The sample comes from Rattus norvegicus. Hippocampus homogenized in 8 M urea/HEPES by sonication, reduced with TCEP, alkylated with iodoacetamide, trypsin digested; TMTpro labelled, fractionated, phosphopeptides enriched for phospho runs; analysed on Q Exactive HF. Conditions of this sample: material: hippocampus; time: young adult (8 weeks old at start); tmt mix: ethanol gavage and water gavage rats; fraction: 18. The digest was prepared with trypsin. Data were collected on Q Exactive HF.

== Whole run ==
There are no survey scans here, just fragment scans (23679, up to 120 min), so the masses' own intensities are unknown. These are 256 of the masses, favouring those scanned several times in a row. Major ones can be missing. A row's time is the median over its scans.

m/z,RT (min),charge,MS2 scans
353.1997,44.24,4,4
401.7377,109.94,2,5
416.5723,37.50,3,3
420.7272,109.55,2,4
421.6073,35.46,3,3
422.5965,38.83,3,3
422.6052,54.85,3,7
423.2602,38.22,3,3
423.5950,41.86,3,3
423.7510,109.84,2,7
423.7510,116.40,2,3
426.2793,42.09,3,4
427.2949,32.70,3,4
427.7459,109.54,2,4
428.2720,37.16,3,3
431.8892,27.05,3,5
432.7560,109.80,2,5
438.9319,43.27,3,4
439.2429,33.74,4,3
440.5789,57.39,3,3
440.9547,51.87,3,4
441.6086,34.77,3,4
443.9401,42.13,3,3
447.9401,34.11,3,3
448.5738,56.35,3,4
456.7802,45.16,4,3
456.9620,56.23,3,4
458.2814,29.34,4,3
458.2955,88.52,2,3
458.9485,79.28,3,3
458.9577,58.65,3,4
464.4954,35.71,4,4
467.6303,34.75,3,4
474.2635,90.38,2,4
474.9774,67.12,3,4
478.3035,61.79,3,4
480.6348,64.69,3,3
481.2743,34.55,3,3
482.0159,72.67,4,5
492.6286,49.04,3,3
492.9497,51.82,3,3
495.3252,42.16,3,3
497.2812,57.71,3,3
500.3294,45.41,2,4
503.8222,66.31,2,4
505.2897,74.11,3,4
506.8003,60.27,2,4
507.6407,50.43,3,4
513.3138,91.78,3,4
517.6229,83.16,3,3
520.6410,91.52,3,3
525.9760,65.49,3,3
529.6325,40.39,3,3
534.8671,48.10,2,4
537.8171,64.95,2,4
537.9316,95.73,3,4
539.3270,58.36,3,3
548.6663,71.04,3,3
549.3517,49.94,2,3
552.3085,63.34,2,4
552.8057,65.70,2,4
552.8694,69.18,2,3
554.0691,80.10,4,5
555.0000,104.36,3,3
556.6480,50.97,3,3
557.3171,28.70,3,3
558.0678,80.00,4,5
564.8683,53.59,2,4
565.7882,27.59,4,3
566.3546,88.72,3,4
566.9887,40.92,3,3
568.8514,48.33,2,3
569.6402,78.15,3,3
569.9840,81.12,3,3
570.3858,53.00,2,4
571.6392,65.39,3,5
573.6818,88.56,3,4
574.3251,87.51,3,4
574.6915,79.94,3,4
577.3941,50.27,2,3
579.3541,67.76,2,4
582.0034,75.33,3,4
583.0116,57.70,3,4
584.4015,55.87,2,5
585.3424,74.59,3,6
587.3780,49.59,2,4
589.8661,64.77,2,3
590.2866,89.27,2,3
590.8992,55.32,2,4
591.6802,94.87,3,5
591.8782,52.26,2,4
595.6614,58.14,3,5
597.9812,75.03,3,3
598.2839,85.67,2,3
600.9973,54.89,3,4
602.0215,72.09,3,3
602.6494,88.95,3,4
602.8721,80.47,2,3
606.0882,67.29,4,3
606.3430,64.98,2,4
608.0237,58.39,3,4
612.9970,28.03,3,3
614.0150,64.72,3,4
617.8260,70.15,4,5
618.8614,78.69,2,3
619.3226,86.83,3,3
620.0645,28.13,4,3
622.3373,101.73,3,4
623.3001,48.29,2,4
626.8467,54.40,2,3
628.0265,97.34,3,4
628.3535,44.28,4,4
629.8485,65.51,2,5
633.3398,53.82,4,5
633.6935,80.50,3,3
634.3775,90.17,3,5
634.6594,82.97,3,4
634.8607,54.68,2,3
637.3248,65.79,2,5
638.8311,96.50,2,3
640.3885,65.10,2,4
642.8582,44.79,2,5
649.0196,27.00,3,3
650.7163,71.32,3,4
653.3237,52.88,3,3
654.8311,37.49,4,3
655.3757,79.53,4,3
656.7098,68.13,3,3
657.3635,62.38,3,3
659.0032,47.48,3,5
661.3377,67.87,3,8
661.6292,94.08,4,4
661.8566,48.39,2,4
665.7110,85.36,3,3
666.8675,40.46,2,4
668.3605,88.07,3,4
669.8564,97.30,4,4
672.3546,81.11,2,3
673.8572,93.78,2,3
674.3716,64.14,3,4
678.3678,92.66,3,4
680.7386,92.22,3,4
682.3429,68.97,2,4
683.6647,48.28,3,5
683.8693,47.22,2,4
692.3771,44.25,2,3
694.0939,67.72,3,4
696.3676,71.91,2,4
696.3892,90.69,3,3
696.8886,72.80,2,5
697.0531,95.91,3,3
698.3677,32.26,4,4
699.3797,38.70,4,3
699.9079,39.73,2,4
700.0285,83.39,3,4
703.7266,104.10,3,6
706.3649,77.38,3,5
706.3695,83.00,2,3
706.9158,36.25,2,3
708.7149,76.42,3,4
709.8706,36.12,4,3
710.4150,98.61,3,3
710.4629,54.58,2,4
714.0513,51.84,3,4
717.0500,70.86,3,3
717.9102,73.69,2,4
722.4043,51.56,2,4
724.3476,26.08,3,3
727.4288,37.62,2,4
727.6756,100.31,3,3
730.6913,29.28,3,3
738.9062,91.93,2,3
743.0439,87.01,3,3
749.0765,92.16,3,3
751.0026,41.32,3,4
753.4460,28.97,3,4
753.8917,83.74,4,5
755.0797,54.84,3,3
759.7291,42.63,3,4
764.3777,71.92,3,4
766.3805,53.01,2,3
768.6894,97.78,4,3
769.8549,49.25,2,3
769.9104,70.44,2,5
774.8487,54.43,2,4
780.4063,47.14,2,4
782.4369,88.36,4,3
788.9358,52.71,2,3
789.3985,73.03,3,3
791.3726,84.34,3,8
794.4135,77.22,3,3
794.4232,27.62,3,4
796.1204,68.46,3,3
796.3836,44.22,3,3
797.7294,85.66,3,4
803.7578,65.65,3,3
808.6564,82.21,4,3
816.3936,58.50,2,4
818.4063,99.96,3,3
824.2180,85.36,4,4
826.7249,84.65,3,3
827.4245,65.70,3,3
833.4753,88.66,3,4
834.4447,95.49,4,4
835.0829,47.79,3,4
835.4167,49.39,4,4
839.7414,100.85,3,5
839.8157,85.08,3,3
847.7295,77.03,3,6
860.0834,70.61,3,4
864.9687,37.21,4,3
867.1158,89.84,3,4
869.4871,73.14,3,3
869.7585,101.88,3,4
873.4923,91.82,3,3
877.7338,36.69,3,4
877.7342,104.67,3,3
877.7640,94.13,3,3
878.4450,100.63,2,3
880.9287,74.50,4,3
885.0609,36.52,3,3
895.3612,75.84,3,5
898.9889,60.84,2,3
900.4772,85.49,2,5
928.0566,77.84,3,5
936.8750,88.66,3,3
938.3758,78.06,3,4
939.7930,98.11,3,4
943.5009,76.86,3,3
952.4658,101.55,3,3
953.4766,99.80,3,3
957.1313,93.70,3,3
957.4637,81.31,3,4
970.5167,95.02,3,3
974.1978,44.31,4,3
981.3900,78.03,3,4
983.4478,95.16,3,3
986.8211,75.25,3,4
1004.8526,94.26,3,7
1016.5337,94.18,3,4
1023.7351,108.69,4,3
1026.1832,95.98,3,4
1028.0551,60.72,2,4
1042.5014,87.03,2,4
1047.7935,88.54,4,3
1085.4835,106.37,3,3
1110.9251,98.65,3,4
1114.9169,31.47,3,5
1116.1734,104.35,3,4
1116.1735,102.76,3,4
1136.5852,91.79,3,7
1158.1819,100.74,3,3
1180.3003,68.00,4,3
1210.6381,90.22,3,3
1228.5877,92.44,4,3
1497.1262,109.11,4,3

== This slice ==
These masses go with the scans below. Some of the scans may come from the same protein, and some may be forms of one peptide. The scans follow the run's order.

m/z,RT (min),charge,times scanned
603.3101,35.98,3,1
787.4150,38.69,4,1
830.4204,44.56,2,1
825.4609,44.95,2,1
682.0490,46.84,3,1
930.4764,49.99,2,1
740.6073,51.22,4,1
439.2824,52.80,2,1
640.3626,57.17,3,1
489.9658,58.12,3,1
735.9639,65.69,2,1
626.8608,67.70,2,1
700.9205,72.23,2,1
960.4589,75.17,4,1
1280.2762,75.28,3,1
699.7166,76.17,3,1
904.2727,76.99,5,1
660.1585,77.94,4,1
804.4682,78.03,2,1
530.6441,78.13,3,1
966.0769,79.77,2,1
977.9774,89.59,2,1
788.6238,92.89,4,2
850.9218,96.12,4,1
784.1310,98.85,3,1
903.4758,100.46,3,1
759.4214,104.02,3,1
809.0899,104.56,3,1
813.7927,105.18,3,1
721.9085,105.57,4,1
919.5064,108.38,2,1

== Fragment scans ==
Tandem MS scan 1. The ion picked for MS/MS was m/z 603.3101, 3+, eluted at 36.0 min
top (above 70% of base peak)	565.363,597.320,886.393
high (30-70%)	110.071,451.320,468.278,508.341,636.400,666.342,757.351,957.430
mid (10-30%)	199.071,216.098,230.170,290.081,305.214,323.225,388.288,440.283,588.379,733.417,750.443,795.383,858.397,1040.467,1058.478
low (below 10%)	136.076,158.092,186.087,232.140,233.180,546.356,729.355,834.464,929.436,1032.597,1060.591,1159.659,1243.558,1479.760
Sequence: [+304.2071]-YEC[+57.0215]EATNAGGK[+304.2071]
ID confidence: firm, 99%
What each peak is: 136.076 -> imm Y | 158.092 -> NA-CO internal | 186.087 -> NA internal | 216.098 -> TN internal | 290.081 -> EC[+57.0215] internal | 305.214 -> whole tag | 440.283 -> a1 | 451.320 -> y1 | 468.278 -> b1 | 508.341 -> y2 | 565.363 -> y3 | 597.320 -> b2 | 636.400 -> y4 | 729.355 -> a3 | 733.417 -> y5-NH3 | 750.443 -> y5 | 757.351 -> b3 | 834.464 -> y6-NH3 | 858.397 -> a4 | 886.393 -> b4 | 929.436 -> a5 | 957.430 -> b5 | 1040.467 -> b6-H2O | 1058.478 -> b6 | 1243.558 -> b8

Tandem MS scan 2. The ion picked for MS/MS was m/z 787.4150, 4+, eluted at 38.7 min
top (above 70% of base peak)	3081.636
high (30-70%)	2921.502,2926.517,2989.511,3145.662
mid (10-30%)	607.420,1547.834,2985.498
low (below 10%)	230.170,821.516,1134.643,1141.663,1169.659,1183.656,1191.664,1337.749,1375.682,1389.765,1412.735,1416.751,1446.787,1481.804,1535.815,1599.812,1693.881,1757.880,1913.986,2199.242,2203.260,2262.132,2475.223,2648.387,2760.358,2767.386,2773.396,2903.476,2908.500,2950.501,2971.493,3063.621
Sequence: [+304.2071]-EGPRPLSQPAM[+15.9949]DTGPTGPTDVDK[+304.2071]R
ID confidence: good, 90%
What each peak is: 607.420 -> y2 | 821.516 -> y4 | 1134.643 -> y7 | 1141.663 -> a8 | 1169.659 -> b8 | 1191.664 -> y8 | 1337.749 -> b10 | 1389.765 -> y10 | 1446.787 -> y11 | 1535.815 -> b12-CH4SO | 1547.834 -> y12 | 1599.812 -> b12 | 1693.881 -> b14-CH4SO | 1757.880 -> b14 | 1913.986 -> y16-CH4SO | 2262.132 -> b20-CH4SO

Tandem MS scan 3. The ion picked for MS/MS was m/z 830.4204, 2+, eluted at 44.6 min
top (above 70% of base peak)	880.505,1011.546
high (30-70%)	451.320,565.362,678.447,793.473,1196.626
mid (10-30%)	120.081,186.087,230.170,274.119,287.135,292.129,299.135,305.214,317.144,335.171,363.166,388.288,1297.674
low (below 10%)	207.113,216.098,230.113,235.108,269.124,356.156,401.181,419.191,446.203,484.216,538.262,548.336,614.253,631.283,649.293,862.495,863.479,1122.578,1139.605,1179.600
Sequence: FSGATGQMSDLNK[+304.2071]
ID confidence: firm, 99%
What each peak is: 120.081 -> imm F | 186.087 -> GQ internal | 207.113 -> a2 | 216.098 -> SGA internal | 230.113 -> GAT internal | 235.108 -> b2 | 269.124 -> TGQ-H2O internal | 274.119 -> b3-H2O | 287.135 -> TGQ internal | 292.129 -> b3 | 305.214 -> whole tag | 317.144 -> SGAT internal | 335.171 -> a4 | 363.166 -> b4 | 446.203 -> b5-H2O | 451.320 -> y1 | 548.336 -> y2-NH3 | 565.362 -> y2 | 631.283 -> b7-H2O | 649.293 -> b7 | 678.447 -> y3 | 793.473 -> y4 | 862.495 -> y5-H2O | 863.479 -> y5-NH3 | 880.505 -> y5 | 1011.546 -> y6 | 1122.578 -> y7-NH3 | 1139.605 -> y7 | 1179.600 -> y8-NH3 | 1196.626 -> y8 | 1297.674 -> y9

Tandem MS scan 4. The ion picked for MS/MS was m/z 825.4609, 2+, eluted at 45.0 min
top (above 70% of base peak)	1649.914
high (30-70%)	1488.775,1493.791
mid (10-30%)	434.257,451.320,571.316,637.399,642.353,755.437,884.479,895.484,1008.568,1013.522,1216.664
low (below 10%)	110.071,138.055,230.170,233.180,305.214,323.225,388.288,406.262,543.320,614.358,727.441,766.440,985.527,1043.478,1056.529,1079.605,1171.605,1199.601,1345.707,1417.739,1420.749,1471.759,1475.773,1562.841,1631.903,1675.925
Sequence: [+304.2071]-EHAIEEWK[+304.2071]
ID confidence: firm, 99%
What each peak is: 110.071 -> imm H | 305.214 -> whole tag | 406.262 -> a1 | 434.257 -> b1 | 451.320 -> y1 | 543.320 -> a2 | 571.316 -> b2 | 614.358 -> a3 | 637.399 -> y2 | 642.353 -> b3 | 727.441 -> a4 | 755.437 -> b4 | 766.440 -> y3 | 884.479 -> b5 | 895.484 -> y4 | 985.527 -> a6 | 1008.568 -> y5 | 1013.522 -> b6 | 1079.605 -> y6 | 1171.605 -> a7 | 1199.601 -> b7 | 1216.664 -> y7 | 1649.914 -> p

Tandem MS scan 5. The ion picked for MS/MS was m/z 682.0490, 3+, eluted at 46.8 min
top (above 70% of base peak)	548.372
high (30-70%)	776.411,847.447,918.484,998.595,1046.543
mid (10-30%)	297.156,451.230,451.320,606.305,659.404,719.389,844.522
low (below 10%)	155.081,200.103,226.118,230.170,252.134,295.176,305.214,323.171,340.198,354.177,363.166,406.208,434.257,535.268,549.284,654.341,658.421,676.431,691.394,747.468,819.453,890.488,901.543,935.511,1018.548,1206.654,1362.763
Sequence: [+304.2071]-EN[+0.9840]GLGAAQPGPAQPK[+304.2071]
ID confidence: firm, 99%
What each peak is: 155.081 -> PG internal | 200.103 -> AQ internal | 226.118 -> QP internal | 252.134 -> PGP internal | 297.156 -> AQP internal | 305.214 -> whole tag | 323.171 -> PGPA internal | 354.177 -> AQPG internal | 434.257 -> b1 | 451.230 -> PGPAQ internal | 451.320 -> y1 | 548.372 -> y2 | 549.284 -> b2 | 606.305 -> b3 | 658.421 -> y3-H2O | 659.404 -> y3-NH3 | 676.431 -> y3 | 691.394 -> a4 | 719.389 -> b4 | 747.468 -> y4 | 776.411 -> b5 | 819.453 -> a6 | 844.522 -> y5 | 847.447 -> b6 | 890.488 -> a7 | 901.543 -> y6 | 918.484 -> b7 | 998.595 -> y7 | 1018.548 -> a8 | 1046.543 -> b8

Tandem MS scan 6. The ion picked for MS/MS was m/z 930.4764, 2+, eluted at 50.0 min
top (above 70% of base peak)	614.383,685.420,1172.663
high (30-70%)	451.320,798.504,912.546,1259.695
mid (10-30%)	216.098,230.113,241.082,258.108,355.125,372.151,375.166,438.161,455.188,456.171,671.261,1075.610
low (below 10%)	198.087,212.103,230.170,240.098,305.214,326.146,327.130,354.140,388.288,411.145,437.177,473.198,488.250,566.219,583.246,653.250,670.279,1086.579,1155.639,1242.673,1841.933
Sequence: QENTQSPYNLAYK[+304.2071]
ID confidence: firm, 99%
What each peak is: 198.087 -> NT-H2O internal | 216.098 -> NT internal | 230.113 -> a2 | 240.098 -> b2-H2O | 241.082 -> b2-NH3 | 258.108 -> b2 | 305.214 -> whole tag | 354.140 -> b3-H2O | 355.125 -> b3-NH3 | 372.151 -> b3 | 375.166 -> PYN internal | 451.320 -> y1 | 455.188 -> b4-H2O | 456.171 -> b4-NH3 | 473.198 -> b4 | 488.250 -> PYNL internal | 583.246 -> b5-H2O | 614.383 -> y2 | 670.279 -> b6-H2O | 671.261 -> b6-NH3 | 685.420 -> y3 | 798.504 -> y4 | 912.546 -> y5 | 1075.610 -> y6 | 1155.639 -> y7-NH3 | 1172.663 -> y7 | 1242.673 -> y8-NH3 | 1259.695 -> y8

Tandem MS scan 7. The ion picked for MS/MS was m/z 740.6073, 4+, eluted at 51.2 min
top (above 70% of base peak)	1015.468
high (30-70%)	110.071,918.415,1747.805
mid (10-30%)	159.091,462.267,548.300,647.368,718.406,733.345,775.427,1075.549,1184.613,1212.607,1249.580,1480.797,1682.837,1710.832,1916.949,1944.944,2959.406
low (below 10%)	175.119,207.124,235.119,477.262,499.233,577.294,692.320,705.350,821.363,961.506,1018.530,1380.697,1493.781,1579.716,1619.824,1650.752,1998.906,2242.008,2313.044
Sequence: [+304.2071]-GDAVAGWGGHPALGC[+57.0215]PHPPEDDSSLR
ID confidence: firm, 99%
What each peak is: 110.071 -> imm H | 159.091 -> imm W | 175.119 -> y1 | 207.124 -> HP-CO internal | 235.119 -> HP internal | 462.267 -> y4 | 477.262 -> b2 | 499.233 -> y9-H2O^2 | 548.300 -> b3 | 577.294 -> y5 | 647.368 -> b4 | 692.320 -> y6 | 718.406 -> b5 | 775.427 -> b6 | 821.363 -> y7 | 918.415 -> y8 | 961.506 -> b7 | 1015.468 -> y9 | 1018.530 -> b8 | 1075.549 -> b9 | 1184.613 -> a10 | 1212.607 -> b10 | 1249.580 -> y11 | 1380.697 -> b12 | 1493.781 -> b13 | 1579.716 -> y14 | 1650.752 -> y15 | 1682.837 -> a15 | 1710.832 -> b15 | 1747.805 -> y16 | 1916.949 -> a17 | 1944.944 -> b17 | 1998.906 -> y19 | 2242.008 -> y21 | 2313.044 -> y22 | 2959.406 -> p

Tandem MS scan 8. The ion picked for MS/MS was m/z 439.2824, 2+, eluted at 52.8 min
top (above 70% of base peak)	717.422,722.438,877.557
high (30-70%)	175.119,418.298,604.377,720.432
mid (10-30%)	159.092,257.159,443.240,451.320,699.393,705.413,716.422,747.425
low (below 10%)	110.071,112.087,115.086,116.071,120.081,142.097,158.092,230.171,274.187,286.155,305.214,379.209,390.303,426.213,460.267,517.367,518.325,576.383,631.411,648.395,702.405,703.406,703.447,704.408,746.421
Sequence: unidentified

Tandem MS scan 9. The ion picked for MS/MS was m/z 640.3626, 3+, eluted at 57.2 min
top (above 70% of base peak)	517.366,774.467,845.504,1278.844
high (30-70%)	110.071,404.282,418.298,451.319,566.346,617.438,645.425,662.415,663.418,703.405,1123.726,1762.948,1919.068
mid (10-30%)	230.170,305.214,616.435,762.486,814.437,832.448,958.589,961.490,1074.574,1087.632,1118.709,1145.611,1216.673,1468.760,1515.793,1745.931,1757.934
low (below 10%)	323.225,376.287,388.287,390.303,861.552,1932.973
Sequence: [+304.2071]-VIQEALEEHDK[+304.2071]
ID confidence: firm, 99%
What each peak is: 110.071 -> imm H | 305.214 -> whole tag | 376.287 -> a1 | 404.282 -> b1 | 451.319 -> y1 | 517.366 -> b2 | 566.346 -> y2 | 645.425 -> b3 | 703.405 -> y3 | 774.467 -> b4 | 814.437 -> y4-H2O | 832.448 -> y4 | 845.504 -> b5 | 958.589 -> b6 | 961.490 -> y5 | 1074.574 -> y6 | 1087.632 -> b7 | 1145.611 -> y7 | 1216.673 -> b8 | 1468.760 -> b10 | 1515.793 -> y10 | 1919.068 -> p

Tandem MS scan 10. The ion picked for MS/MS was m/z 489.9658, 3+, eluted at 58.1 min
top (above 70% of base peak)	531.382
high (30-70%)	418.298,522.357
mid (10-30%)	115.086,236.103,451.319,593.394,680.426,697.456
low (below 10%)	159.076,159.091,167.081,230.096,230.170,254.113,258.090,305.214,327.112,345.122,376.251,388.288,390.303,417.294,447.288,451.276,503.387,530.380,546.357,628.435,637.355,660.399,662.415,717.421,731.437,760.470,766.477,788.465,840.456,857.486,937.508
Sequence: [+304.2071]-LLPC[+57.0215]SAAK[+304.2071]
ID confidence: firm, 99%
What each peak is: 159.076 -> SA internal | 230.096 -> PC[+57.0215]-CO internal | 258.090 -> PC[+57.0215] internal | 305.214 -> whole tag | 327.112 -> PC[+57.0215]S-H2O internal | 345.122 -> PC[+57.0215]S internal | 390.303 -> a1 | 418.298 -> b1 | 451.319 -> y1 | 503.387 -> a2 | 522.357 -> y2 | 531.382 -> b2 | 593.394 -> y3 | 628.435 -> b3 | 662.415 -> y4-H2O | 680.426 -> y4 | 760.470 -> a4 | 788.465 -> b4 | 840.456 -> y5 | 857.486 -> b5-H2O | 937.508 -> y6

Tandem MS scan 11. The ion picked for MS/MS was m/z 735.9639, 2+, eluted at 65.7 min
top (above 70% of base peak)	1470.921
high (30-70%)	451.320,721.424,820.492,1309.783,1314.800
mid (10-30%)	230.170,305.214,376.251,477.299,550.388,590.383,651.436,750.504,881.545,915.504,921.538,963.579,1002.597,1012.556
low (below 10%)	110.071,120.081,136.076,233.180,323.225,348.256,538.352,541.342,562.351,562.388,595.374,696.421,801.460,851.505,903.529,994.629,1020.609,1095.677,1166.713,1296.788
Sequence: [+304.2071]-ATIMVTVK[+304.2071]
ID confidence: firm, 99%
What each peak is: 305.214 -> whole tag | 348.256 -> a1 | 376.251 -> b1 | 451.320 -> y1 | 477.299 -> b2 | 550.388 -> y2 | 562.388 -> a3 | 590.383 -> b3 | 651.436 -> y3 | 721.424 -> b4 | 750.504 -> y4 | 820.492 -> b5 | 881.545 -> y5 | 903.529 -> b6-H2O | 921.538 -> b6 | 994.629 -> y6 | 1002.597 -> b7-H2O | 1020.609 -> b7 | 1095.677 -> y7 | 1470.921 -> p

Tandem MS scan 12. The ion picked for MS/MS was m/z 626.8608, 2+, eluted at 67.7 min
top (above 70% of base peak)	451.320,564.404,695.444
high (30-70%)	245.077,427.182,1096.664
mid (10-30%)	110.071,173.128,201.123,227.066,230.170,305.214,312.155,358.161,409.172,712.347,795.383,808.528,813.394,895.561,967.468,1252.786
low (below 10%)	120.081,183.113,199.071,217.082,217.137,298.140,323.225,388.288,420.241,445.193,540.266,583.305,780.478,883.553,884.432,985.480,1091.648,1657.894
Sequence: EDISIMIK[+304.2071]
ID confidence: firm, 99%
What each peak is: 173.128 -> IS-CO internal | 183.113 -> IS-H2O internal | 201.123 -> IS internal | 217.082 -> a2 | 227.066 -> b2-H2O | 245.077 -> b2 | 305.214 -> whole tag | 358.161 -> b3 | 427.182 -> b4-H2O | 445.193 -> b4 | 451.320 -> y1 | 540.266 -> b5-H2O | 564.404 -> y2 | 695.444 -> y3 | 808.528 -> y4 | 895.561 -> y5

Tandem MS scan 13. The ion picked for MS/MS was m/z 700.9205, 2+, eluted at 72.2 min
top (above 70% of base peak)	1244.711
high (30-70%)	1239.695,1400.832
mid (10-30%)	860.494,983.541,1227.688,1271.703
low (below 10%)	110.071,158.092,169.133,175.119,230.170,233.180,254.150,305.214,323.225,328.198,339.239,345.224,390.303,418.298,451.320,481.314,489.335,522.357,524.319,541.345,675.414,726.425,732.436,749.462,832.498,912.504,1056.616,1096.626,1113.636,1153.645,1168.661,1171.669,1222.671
Sequence: [+304.2071]-LAWGQPVGLR
ID confidence: firm, 99%
What each peak is: 158.092 -> y1-NH3 | 175.119 -> y1 | 254.150 -> PVG internal | 305.214 -> whole tag | 328.198 -> y3-NH3 | 345.224 -> y3 | 390.303 -> a1 | 418.298 -> b1 | 489.335 -> b2 | 524.319 -> y5-NH3 | 541.345 -> y5 | 675.414 -> b3 | 726.425 -> y7 | 732.436 -> b4 | 832.498 -> a5 | 860.494 -> b5 | 912.504 -> y8 | 983.541 -> y9 | 1056.616 -> b7 | 1113.636 -> b8 | 1400.832 -> p

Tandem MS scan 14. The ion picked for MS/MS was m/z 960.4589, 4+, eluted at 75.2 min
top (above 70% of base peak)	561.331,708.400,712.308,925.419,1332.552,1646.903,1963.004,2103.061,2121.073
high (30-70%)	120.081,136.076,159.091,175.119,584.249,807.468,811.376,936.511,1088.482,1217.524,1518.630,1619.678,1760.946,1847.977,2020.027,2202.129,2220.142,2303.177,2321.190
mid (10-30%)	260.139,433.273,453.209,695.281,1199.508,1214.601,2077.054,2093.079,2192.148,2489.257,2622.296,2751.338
Sequence: [+304.2071]-QQFVEYDK[+304.2071]NSDGTVTWDEYNVQMYDR
ID confidence: firm, 99%
What each peak is: 120.081 -> imm F | 136.076 -> imm Y | 159.091 -> imm W | 175.119 -> y1 | 433.273 -> b1 | 453.209 -> y3 | 561.331 -> b2 | 584.249 -> y4 | 695.281 -> y5-NH3 | 708.400 -> b3 | 712.308 -> y5 | 807.468 -> b4 | 811.376 -> y6 | 925.419 -> y7 | 936.511 -> b5 | 1088.482 -> y8 | 1199.508 -> y9-H2O | 1214.601 -> b7 | 1217.524 -> y9 | 1332.552 -> y10 | 1518.630 -> y11 | 1619.678 -> y12 | 1646.903 -> b8 | 1760.946 -> b9 | 1847.977 -> b10 | 1963.004 -> b11 | 2020.027 -> b12 | 2093.079 -> a13 | 2103.061 -> b13-H2O | 2121.073 -> b13 | 2192.148 -> a14 | 2202.129 -> b14-H2O | 2220.142 -> b14 | 2303.177 -> b15-H2O | 2321.190 -> b15 | 2489.257 -> b16-H2O | 2622.296 -> b17 | 2751.338 -> b18

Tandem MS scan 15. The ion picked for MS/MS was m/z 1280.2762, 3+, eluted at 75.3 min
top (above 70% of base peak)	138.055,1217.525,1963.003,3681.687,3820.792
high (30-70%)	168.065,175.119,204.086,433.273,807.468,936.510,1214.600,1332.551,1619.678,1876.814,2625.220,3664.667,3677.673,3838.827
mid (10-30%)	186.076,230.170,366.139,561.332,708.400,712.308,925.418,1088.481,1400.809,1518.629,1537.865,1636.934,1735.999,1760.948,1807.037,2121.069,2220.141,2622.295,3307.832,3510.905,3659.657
Same neutral mass as scan 14, in a different charge state and at about the same time. Recurring here: scan 14's y1, y5, y7, y8, y9, y10, y11 and y12.
Sequence: [+304.2071]-QQFVEYDK[+304.2071]NSDGTVTWDEYNVQMYDR
ID confidence: firm, 99%
What each peak is: 175.119 -> y1 | 433.273 -> b1 | 561.332 -> b2 | 708.400 -> b3 | 712.308 -> y5 | 807.468 -> b4 | 925.418 -> y7 | 936.510 -> b5 | 1088.481 -> y8 | 1214.600 -> b7 | 1217.525 -> y9 | 1332.551 -> y10 | 1518.629 -> y11 | 1619.678 -> y12 | 1760.948 -> b9 | 1876.814 -> y15 | 1963.003 -> b11 | 2121.069 -> b13 | 2220.141 -> b14 | 2622.295 -> b17 | 2625.220 -> y19 | 3838.827 -> p

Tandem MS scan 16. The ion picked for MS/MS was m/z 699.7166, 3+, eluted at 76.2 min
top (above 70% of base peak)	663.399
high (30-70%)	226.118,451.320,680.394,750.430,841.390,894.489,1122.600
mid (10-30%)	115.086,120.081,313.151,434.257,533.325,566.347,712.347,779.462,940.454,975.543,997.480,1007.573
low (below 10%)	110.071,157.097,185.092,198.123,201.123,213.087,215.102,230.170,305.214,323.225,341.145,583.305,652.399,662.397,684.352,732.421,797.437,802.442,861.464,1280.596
Sequence: [+304.2071]-EVFVDIDPQSPDK[+304.2071]
ID confidence: firm, 99%
What each peak is: 120.081 -> imm F | 157.097 -> SP-CO internal | 185.092 -> SP internal | 198.123 -> PQ-CO internal | 213.087 -> DP internal | 215.102 -> VD internal | 226.118 -> PQ internal | 305.214 -> whole tag | 313.151 -> PQS internal | 341.145 -> DPQ internal | 434.257 -> b1 | 451.320 -> y1 | 533.325 -> b2 | 566.347 -> y2 | 652.399 -> a3 | 663.399 -> y3 | 680.394 -> b3 | 732.421 -> y4-H2O | 750.430 -> y4 | 779.462 -> b4 | 861.464 -> y5-NH3 | 894.489 -> b5 | 975.543 -> y6 | 1007.573 -> b6 | 1122.600 -> b7

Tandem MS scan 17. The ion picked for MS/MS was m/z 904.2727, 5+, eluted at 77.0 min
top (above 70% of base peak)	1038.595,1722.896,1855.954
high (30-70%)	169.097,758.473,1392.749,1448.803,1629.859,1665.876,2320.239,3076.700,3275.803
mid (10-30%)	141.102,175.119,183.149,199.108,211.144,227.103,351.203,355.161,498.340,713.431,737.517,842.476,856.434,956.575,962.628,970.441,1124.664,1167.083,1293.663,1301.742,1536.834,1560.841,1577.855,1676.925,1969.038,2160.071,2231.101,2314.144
Sequence: [+304.2071]-K[+304.2071]PQPC[+57.0215]TESEGPPEDATPLLAETPAPEQPVESQPLLR
ID confidence: good, 90%
What each peak is: 175.119 -> y1 | 355.161 -> PEQ internal | 498.340 -> y4 | 713.431 -> y6 | 737.517 -> b1 | 842.476 -> y7 | 962.628 -> b3 | 1038.595 -> y9 | 1167.083 -> b16^2 | 1392.749 -> y12 | 1536.834 -> b8 | 1560.841 -> y14 | 1665.876 -> b9 | 1722.896 -> b10

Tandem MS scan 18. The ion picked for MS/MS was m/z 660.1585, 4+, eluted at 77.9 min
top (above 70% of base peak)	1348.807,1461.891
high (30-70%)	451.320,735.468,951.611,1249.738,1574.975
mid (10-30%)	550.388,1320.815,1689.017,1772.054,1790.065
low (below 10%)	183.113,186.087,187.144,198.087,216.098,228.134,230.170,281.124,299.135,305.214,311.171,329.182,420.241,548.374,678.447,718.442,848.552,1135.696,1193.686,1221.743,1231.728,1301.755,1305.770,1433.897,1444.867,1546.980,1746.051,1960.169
Sequence: [+304.2071]-DVK[+304.2071]PSNVLINTLGQVK[+304.2071]
ID confidence: firm, 99%
What each peak is: 186.087 -> GQ internal | 198.087 -> NT-H2O internal | 216.098 -> NT internal | 228.134 -> IN internal | 281.124 -> PSN-H2O internal | 299.135 -> PSN internal | 305.214 -> whole tag | 311.171 -> INT-H2O internal | 329.182 -> INT internal | 420.241 -> b1 | 451.320 -> y1 | 550.388 -> y2 | 678.447 -> y3 | 718.442 -> y4-NH3 | 735.468 -> y4 | 848.552 -> y5 | 951.611 -> b3 | 1135.696 -> b5 | 1221.743 -> a6 | 1231.728 -> b6-H2O | 1249.738 -> b6 | 1320.815 -> a7 | 1348.807 -> b7 | 1433.897 -> a8 | 1444.867 -> b8-NH3 | 1461.891 -> b8 | 1546.980 -> a9 | 1574.975 -> b9 | 1689.017 -> b10 | 1772.054 -> b11-H2O | 1790.065 -> b11 | 1960.169 -> b13

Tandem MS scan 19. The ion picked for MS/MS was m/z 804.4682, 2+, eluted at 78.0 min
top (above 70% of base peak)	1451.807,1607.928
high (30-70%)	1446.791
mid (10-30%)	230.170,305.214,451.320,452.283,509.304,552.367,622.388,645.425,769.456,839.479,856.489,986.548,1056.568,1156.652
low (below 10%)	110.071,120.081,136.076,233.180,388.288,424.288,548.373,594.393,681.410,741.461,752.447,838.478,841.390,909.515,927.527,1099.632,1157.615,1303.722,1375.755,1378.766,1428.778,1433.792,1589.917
Sequence: [+304.2071]-FGLFSAETK[+304.2071]
ID confidence: firm, 99%
What each peak is: 120.081 -> imm F | 305.214 -> whole tag | 424.288 -> a1 | 451.320 -> y1 | 452.283 -> b1 | 509.304 -> b2 | 552.367 -> y2 | 594.393 -> a3 | 622.388 -> b3 | 681.410 -> y3 | 741.461 -> a4 | 752.447 -> y4 | 769.456 -> b4 | 838.478 -> b5-H2O | 839.479 -> y5 | 856.489 -> b5 | 909.515 -> b6-H2O | 927.527 -> b6 | 986.548 -> y6 | 1056.568 -> b7 | 1099.632 -> y7 | 1156.652 -> y8 | 1157.615 -> b8 | 1607.928 -> p

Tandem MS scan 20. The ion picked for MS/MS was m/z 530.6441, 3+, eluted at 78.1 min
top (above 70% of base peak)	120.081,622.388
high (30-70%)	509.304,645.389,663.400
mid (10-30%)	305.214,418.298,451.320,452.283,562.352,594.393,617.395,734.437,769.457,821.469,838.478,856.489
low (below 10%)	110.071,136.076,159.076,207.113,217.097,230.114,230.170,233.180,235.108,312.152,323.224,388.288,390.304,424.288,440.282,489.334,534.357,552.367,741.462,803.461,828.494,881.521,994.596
Sequence: [+304.2071]-FGLFSAE[-18.0106]TK[+304.2071]
ID confidence: tentative, 50%
Also possible: [+304.2071]-FGLFSAET[-18.0106]K[+304.2071], tentative, 40%
The site of the modification is ambiguous.
What each peak is for the first candidate: 120.081 -> imm F | 159.076 -> SA internal | 207.113 -> FS-CO internal | 217.097 -> FS-H2O internal | 235.108 -> FS internal | 305.214 -> whole tag | 424.288 -> a1 | 451.320 -> y1 | 452.283 -> b1 | 509.304 -> b2 | 534.357 -> y2-H2O | 552.367 -> y2 | 594.393 -> a3 | 622.388 -> b3 | 645.389 -> y3-H2O | 663.400 -> y3 | 734.437 -> y4 | 741.462 -> a4 | 769.457 -> b4 | 803.461 -> y5-H2O | 821.469 -> y5 | 828.494 -> a5 | 838.478 -> b5-H2O | 856.489 -> b5

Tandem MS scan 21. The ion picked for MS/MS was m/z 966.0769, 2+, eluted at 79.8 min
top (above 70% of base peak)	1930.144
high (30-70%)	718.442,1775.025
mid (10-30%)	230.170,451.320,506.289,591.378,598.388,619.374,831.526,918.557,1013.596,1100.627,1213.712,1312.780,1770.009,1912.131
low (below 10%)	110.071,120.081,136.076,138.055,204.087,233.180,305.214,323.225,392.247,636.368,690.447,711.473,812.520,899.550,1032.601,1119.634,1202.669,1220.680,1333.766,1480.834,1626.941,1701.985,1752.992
Sequence: [+304.2071]-SNIVLSGGSTLFK[+304.2071]
ID confidence: firm, 99%
What each peak is: 120.081 -> imm F | 305.214 -> whole tag | 392.247 -> b1 | 451.320 -> y1 | 506.289 -> b2 | 591.378 -> a3 | 598.388 -> y2 | 619.374 -> b3 | 690.447 -> a4 | 711.473 -> y3 | 718.442 -> b4 | 812.520 -> y4 | 831.526 -> b5 | 899.550 -> y5 | 918.557 -> b6 | 1013.596 -> y7 | 1032.601 -> b8 | 1100.627 -> y8 | 1119.634 -> b9 | 1202.669 -> b10-H2O | 1213.712 -> y9 | 1220.680 -> b10 | 1312.780 -> y10 | 1333.766 -> b11 | 1480.834 -> b12

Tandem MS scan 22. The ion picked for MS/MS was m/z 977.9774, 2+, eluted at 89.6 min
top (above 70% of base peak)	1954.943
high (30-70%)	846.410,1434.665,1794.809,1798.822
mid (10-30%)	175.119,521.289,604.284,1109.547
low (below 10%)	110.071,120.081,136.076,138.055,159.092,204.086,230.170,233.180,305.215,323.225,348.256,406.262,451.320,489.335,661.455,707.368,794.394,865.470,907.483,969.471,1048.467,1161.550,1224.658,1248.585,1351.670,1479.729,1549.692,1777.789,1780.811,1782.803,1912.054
Sequence: [+304.2071]-TDWSLSDLEQWDR
ID confidence: firm, 99%
What each peak is: 159.092 -> imm W | 175.119 -> y1 | 305.215 -> whole tag | 406.262 -> b1 | 521.289 -> b2 | 604.284 -> y4 | 707.368 -> b3 | 794.394 -> b4 | 846.410 -> y6 | 907.483 -> b5 | 969.471 -> p-NH3^2 | 1048.467 -> y8 | 1109.547 -> b7 | 1161.550 -> y9 | 1248.585 -> y10 | 1351.670 -> b9 | 1434.665 -> y11 | 1479.729 -> b10 | 1549.692 -> y12 | 1954.943 -> p

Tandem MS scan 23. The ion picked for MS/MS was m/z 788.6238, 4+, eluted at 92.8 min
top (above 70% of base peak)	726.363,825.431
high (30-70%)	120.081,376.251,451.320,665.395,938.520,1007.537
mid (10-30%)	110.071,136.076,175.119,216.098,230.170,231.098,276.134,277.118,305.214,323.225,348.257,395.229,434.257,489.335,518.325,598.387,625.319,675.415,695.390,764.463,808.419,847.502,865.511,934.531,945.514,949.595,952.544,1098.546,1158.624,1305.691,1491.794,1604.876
Sequence: [+304.2071]-IGSMDELEEGESYVC[+57.0215]SSDNFFK[+304.2071]
ID confidence: tentative, 60%
What each peak is: 120.081 -> imm F | 136.076 -> imm Y | 305.214 -> whole tag | 451.320 -> y1 | 598.387 -> y2 | 808.419 -> b5

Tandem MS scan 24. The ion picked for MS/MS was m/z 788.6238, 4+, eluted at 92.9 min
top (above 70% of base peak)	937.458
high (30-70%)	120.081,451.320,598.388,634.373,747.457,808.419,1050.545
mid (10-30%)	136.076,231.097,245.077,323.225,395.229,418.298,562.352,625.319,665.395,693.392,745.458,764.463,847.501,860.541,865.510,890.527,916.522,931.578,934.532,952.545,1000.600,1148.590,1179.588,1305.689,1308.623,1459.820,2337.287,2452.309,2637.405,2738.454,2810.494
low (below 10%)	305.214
Sequence: [+304.2071]-IGSMDELEEGESYVC[+57.0215]SSDNFFK[+304.2071]
ID confidence: firm, 99%
What each peak is: 120.081 -> imm F | 136.076 -> imm Y | 245.077 -> DE internal | 305.214 -> whole tag | 418.298 -> b1 | 451.320 -> y1 | 562.352 -> b3 | 598.388 -> y2 | 665.395 -> a4 | 693.392 -> b4 | 745.458 -> y3 | 808.419 -> b5 | 937.458 -> b6 | 1050.545 -> b7 | 1148.590 -> y7 | 1179.588 -> b8 | 1308.623 -> b9

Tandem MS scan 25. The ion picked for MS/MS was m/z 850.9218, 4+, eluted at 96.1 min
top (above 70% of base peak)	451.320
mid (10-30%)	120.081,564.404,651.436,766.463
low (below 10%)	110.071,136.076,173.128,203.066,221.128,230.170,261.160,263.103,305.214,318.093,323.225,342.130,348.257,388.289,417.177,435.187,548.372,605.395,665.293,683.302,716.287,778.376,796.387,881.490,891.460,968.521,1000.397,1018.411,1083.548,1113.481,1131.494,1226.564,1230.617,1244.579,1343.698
Sequence: FTSYTTILPEDGGPYTNSILFDSDDSIK[+304.2071]
ID confidence: good, 90%
What each peak is: 120.081 -> imm F | 136.076 -> imm Y | 203.066 -> DS internal | 221.128 -> a2 | 261.160 -> LF internal | 263.103 -> FD internal | 305.214 -> whole tag | 318.093 -> DSD internal | 342.130 -> PED internal | 451.320 -> y1 | 564.404 -> y2 | 651.436 -> y3 | 683.302 -> b6-H2O | 766.463 -> y4 | 796.387 -> b7-H2O | 881.490 -> y5 | 968.521 -> y6 | 1083.548 -> y7 | 1230.617 -> y8 | 1343.698 -> y9

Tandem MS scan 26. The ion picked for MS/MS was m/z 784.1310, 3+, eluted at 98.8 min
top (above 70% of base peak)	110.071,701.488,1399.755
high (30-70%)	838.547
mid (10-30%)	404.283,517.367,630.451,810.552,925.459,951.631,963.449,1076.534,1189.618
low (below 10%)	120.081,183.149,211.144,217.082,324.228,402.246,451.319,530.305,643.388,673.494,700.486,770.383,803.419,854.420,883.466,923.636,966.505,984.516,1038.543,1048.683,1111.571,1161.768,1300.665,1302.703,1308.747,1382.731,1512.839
Sequence: [+304.2071]-VIIAHLPLLIC[+57.0215]C[+57.0215]LQGLGR
ID confidence: firm, 99%
What each peak is: 110.071 -> imm H | 183.149 -> LP-CO internal | 211.144 -> LP internal | 324.228 -> LPL internal | 402.246 -> y4 | 404.283 -> b1 | 517.367 -> b2 | 530.305 -> y5 | 630.451 -> b3 | 643.388 -> y6 | 673.494 -> a4 | 701.488 -> b4 | 803.419 -> y7 | 810.552 -> a5 | 838.547 -> b5 | 923.636 -> a6 | 951.631 -> b6 | 963.449 -> y8 | 1048.683 -> b7 | 1076.534 -> y9 | 1161.768 -> b8 | 1189.618 -> y10 | 1302.703 -> y11 | 1382.731 -> y12-NH3 | 1399.755 -> y12 | 1512.839 -> y13

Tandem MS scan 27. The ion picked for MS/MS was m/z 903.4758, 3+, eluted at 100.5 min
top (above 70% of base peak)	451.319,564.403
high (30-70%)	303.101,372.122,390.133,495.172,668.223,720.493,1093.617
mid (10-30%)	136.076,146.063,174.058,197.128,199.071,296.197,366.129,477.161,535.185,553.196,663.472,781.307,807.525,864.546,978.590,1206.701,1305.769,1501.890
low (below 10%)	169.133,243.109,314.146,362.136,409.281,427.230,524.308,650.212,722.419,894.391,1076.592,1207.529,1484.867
Sequence: [+42.0106]-MESYDIIANQPVVIDNGSGVIK[+304.2071]
ID confidence: firm, 99%
What each peak is: 136.076 -> imm Y | 146.063 -> a1 | 169.133 -> PV-CO internal | 174.058 -> b1 | 197.128 -> PV internal | 243.109 -> NQ internal | 296.197 -> PVV internal | 303.101 -> b2 | 314.146 -> ANQ internal | 362.136 -> a3 | 366.129 -> SYD internal | 372.122 -> b3-H2O | 390.133 -> b3 | 409.281 -> PVVI internal | 427.230 -> IANQ internal | 451.319 -> y1 | 495.172 -> ESYD internal | 524.308 -> PVVID internal | 535.185 -> b4-H2O | 553.196 -> b4 | 564.403 -> y2 | 650.212 -> b5-H2O | 663.472 -> y3 | 668.223 -> b5 | 720.493 -> y4 | 781.307 -> b6 | 807.525 -> y5 | 864.546 -> y6 | 894.391 -> b7 | 978.590 -> y7 | 1076.592 -> y8-NH3 | 1093.617 -> y8 | 1206.701 -> y9 | 1207.529 -> b10 | 1305.769 -> y10 | 1484.867 -> y12-NH3 | 1501.890 -> y12

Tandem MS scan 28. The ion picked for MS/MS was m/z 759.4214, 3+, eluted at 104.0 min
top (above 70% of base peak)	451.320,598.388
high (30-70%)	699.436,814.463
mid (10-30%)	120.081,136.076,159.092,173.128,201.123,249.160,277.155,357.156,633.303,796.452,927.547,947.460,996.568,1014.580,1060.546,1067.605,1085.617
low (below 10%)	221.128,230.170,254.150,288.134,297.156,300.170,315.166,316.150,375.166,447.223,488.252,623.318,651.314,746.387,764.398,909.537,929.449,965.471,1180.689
Sequence: LYSTWIGGSILASLDTFK[+304.2071]
ID confidence: firm, 99%
What each peak is: 120.081 -> imm F | 136.076 -> imm Y | 159.092 -> imm W | 173.128 -> SI-CO internal | 201.123 -> SI internal | 249.160 -> a2 | 277.155 -> b2 | 288.134 -> TW internal | 300.170 -> WI internal | 315.166 -> IGGS internal | 316.150 -> SLD internal | 357.156 -> STW-H2O internal | 375.166 -> STW internal | 447.223 -> b4-H2O | 451.320 -> y1 | 488.252 -> STWI internal | 598.388 -> y2 | 623.318 -> a5 | 633.303 -> b5-H2O | 651.314 -> b5 | 699.436 -> y3 | 746.387 -> b6-H2O | 764.398 -> b6 | 796.452 -> y4-H2O | 814.463 -> y4 | 909.537 -> y5-H2O | 927.547 -> y5 | 947.460 -> b9-H2O | 965.471 -> b9 | 996.568 -> y6-H2O | 1014.580 -> y6 | 1060.546 -> b10-H2O | 1067.605 -> y7-H2O | 1085.617 -> y7 | 1180.689 -> y8-H2O

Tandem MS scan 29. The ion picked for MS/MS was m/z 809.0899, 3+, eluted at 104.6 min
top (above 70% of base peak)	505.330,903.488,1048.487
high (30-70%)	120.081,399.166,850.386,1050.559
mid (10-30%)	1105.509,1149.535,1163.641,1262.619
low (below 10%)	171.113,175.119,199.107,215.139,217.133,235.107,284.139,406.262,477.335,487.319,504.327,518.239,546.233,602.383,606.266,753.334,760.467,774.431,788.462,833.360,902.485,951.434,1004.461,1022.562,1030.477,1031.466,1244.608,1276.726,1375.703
Sequence: [+304.2071]-TVPWDFLLTPTPFGNMER
ID confidence: firm, 99%
What each peak is: 120.081 -> imm F | 171.113 -> TP-CO internal | 175.119 -> y1 | 199.107 -> TP internal | 215.139 -> LT internal | 284.139 -> PW internal | 399.166 -> PWD internal | 406.262 -> b1 | 477.335 -> a2 | 487.319 -> b2-H2O | 505.330 -> b2 | 546.233 -> PWDF internal | 602.383 -> b3 | 606.266 -> y5 | 753.334 -> y6 | 760.467 -> a4 | 788.462 -> b4 | 833.360 -> y7-NH3 | 850.386 -> y7 | 903.488 -> b5 | 951.434 -> y8 | 1022.562 -> a6 | 1030.477 -> y9-H2O | 1031.466 -> y9-NH3 | 1048.487 -> y9 | 1050.559 -> b6 | 1149.535 -> y10 | 1163.641 -> b7 | 1244.608 -> y11-H2O | 1262.619 -> y11 | 1276.726 -> b8 | 1375.703 -> y12

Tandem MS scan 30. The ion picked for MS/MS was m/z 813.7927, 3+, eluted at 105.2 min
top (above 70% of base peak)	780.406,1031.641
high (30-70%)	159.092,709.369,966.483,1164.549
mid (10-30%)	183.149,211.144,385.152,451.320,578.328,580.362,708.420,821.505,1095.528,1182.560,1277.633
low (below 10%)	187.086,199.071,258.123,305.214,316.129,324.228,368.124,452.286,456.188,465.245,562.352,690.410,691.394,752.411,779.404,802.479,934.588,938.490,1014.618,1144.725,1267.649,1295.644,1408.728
Sequence: [+304.2071]-C[+57.0215]LMAWESIIPLLQEK[+304.2071]
ID confidence: firm, 99%
What each peak is: 159.092 -> imm W | 183.149 -> IP-CO internal | 211.144 -> IP internal | 258.123 -> AW internal | 305.214 -> whole tag | 316.129 -> WE internal | 324.228 -> IIP internal | 451.320 -> y1 | 452.286 -> PLLQ internal | 465.245 -> b1 | 562.352 -> y2-H2O | 578.328 -> b2 | 580.362 -> y2 | 690.410 -> y3-H2O | 691.394 -> y3-NH3 | 708.420 -> y3 | 709.369 -> b3 | 752.411 -> a4 | 780.406 -> b4 | 821.505 -> y4 | 934.588 -> y5 | 938.490 -> a5 | 966.483 -> b5 | 1014.618 -> y6-NH3 | 1031.641 -> y6 | 1095.528 -> b6 | 1144.725 -> y7 | 1164.549 -> b7-H2O | 1182.560 -> b7 | 1267.649 -> a8 | 1277.633 -> b8-H2O | 1295.644 -> b8 | 1408.728 -> b9

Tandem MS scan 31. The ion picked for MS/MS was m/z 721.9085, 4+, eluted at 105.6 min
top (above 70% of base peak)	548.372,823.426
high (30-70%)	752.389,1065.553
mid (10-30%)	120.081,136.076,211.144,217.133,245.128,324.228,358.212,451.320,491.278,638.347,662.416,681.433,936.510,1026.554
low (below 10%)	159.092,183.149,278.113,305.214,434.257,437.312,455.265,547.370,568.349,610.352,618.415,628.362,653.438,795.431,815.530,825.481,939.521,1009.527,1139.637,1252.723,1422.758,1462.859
Sequence: [+304.2071]-EGFNALEPFLPILISNYNPK[+304.2071]
ID confidence: firm, 99%
What each peak is: 120.081 -> imm F | 136.076 -> imm Y | 183.149 -> LP-CO internal | 211.144 -> LP internal | 217.133 -> PF-CO internal | 245.128 -> PF internal | 278.113 -> NY internal | 305.214 -> whole tag | 324.228 -> LPI internal | 358.212 -> PFL internal | 434.257 -> b1 | 437.312 -> LPIL internal | 451.320 -> y1 | 455.265 -> PFLP internal | 491.278 -> b2 | 548.372 -> y2 | 568.349 -> PFLPI internal | 610.352 -> a3 | 638.347 -> b3 | 662.416 -> y3 | 681.433 -> PFLPIL internal | 752.389 -> b4 | 795.431 -> a5 | 823.426 -> b5 | 825.481 -> y4 | 936.510 -> b6 | 939.521 -> y5 | 1009.527 -> y6-NH3 | 1026.554 -> y6 | 1065.553 -> b7 | 1139.637 -> y7 | 1252.723 -> y8 | 1422.758 -> b10 | 1462.859 -> y10

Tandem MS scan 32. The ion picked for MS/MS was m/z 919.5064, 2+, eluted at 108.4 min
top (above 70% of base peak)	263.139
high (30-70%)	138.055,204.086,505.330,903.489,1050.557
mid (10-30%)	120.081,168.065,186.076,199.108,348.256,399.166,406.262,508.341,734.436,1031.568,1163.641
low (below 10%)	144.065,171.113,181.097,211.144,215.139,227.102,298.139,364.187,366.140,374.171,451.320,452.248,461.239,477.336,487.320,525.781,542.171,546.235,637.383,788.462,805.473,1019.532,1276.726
Compared with scan 29, the neutral mass is about 587.25 Da lighter. The peaks in common include scan 29's b1, b2, b4, b5, b6, b7 and b8. Shifted by that mass: that scan's y7 to 263.139 (y2 here), y8 to 364.187 (y3 here), y9 to 461.239 (y4 here).
Sequence: [+304.2071]-TVPWDFLLTPTPF
ID confidence: firm, 99%
What each peak is: 120.081 -> imm F | 171.113 -> TP-CO internal | 181.097 -> TP-H2O internal | 199.108 -> TP internal | 215.139 -> LT internal | 263.139 -> y2 | 364.187 -> y3 | 399.166 -> PWD internal | 406.262 -> b1 | 461.239 -> y4 | 477.336 -> a2 | 487.320 -> b2-H2O | 505.330 -> b2 | 546.235 -> PWDF internal | 788.462 -> b4 | 903.489 -> b5 | 1050.557 -> b6 | 1163.641 -> b7 | 1276.726 -> b8

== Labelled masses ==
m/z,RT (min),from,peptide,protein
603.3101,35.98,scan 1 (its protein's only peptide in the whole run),[+304.2071]-YEC[+57.0215]EATNAGGK[+304.2071],Lrrc24 (rests on one peptide)
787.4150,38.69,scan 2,[+304.2071]-EGPRPLSQPAM[+15.9949]DTGPTGPTDVDK[+304.2071]R,Palm3
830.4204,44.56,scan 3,FSGATGQMSDLNK[+304.2071],Pi4ka
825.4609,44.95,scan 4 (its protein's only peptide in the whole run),[+304.2071]-EHAIEEWK[+304.2071],Mapk9 (rests on one peptide)
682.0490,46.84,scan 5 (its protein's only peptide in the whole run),[+304.2071]-EN[+0.9840]GLGAAQPGPAQPK[+304.2071],Spire1 (rests on one peptide)
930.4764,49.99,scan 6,QENTQSPYNLAYK[+304.2071],Atp6ap2
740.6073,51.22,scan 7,[+304.2071]-GDAVAGWGGHPALGC[+57.0215]PHPPEDDSSLR,Lmtk3
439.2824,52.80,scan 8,no label,-
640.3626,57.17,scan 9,[+304.2071]-VIQEALEEHDK[+304.2071],Rcn2
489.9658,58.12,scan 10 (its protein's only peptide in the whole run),[+304.2071]-LLPC[+57.0215]SAAK[+304.2071],Kcnip4 (rests on one peptide)
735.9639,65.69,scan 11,[+304.2071]-ATIMVTVK[+304.2071],Atp6ap2
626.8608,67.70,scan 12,EDISIMIK[+304.2071],Pi4ka
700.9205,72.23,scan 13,[+304.2071]-LAWGQPVGLR,Qars1
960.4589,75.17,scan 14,[+304.2071]-QQFVEYDK[+304.2071]NSDGTVTWDEYNVQMYDR,Rcn2
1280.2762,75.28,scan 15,[+304.2071]-QQFVEYDK[+304.2071]NSDGTVTWDEYNVQMYDR,Rcn2
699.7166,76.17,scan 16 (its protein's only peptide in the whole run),[+304.2071]-EVFVDIDPQSPDK[+304.2071],Ndufaf7 (rests on one peptide)
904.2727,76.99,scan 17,[+304.2071]-K[+304.2071]PQPC[+57.0215]TESEGPPEDATPLLAETPAPEQPVESQPLLR,Palm3
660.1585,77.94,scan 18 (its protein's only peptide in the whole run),[+304.2071]-DVK[+304.2071]PSNVLINTLGQVK[+304.2071],Map2k6 (rests on one peptide)
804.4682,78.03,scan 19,[+304.2071]-FGLFSAETK[+304.2071],Pi4ka
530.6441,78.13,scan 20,[+304.2071]-FGLFSAE[-18.0106]TK[+304.2071] (site uncertain),Pi4ka
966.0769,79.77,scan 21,[+304.2071]-SNIVLSGGSTLFK[+304.2071],Actr1a
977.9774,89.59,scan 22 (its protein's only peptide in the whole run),[+304.2071]-TDWSLSDLEQWDR,Pik3r2 (rests on one peptide)
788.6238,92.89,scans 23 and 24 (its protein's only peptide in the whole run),[+304.2071]-IGSMDELEEGESYVC[+57.0215]SSDNFFK[+304.2071],Dcx (rests on one peptide)
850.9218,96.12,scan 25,FTSYTTILPEDGGPYTNSILFDSDDSIK[+304.2071],Tmem132b
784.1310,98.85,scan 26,[+304.2071]-VIIAHLPLLIC[+57.0215]C[+57.0215]LQGLGR,Pi4ka
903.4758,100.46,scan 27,[+42.0106]-MESYDIIANQPVVIDNGSGVIK[+304.2071],a variant or close relative of Actr1a
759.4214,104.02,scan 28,LYSTWIGGSILASLDTFK[+304.2071],Actr1a
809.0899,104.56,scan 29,[+304.2071]-TVPWDFLLTPTPFGNMER,Tmem132b
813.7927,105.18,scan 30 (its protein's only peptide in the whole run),[+304.2071]-C[+57.0215]LMAWESIIPLLQEK[+304.2071],Snx30 (rests on one peptide)
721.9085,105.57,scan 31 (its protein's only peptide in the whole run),[+304.2071]-EGFNALEPFLPILISNYNPK[+304.2071],Dap3 (rests on one peptide)
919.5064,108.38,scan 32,[+304.2071]-TVPWDFLLTPTPF,Tmem132b

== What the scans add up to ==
- Scans 2 and 17: 2 peptides of RCG51505, isoform CRA_a (Palm3, A6IYB5). These scans cover residues 133-156 and 654-689 of its 733 residues.
- Scans 3, 12, 19, 20 and 26: 4 peptides of Phosphatidylinositol 4-kinase alpha (Pi4ka, O08662). These scans cover residues 468-485, 1153-1165, 1258-1266 and 1396-1403 of its 2096 residues.
- Scans 6 and 11: 2 peptides of Renin receptor (Atp6ap2, Q6AXS4). These scans cover residues 75-82 and 286-298 of its 350 residues.
- Scans 9, 14 and 15: 2 peptides of Reticulocalbin-2 (Rcn2, Q62703). These scans cover residues 107-132 and 193-203 of its 320 residues.
- Scans 21, 27 and 28: 3 peptides of Alpha-centractin (Actr1a, P85515) or of its close relatives.
- Scans 25, 29 and 32: 3 peptides of Transmembrane protein 132B (Tmem132b, A0A0G2K3D9). These scans cover residues 99-116 and 1026-1053 of its 1078 residues.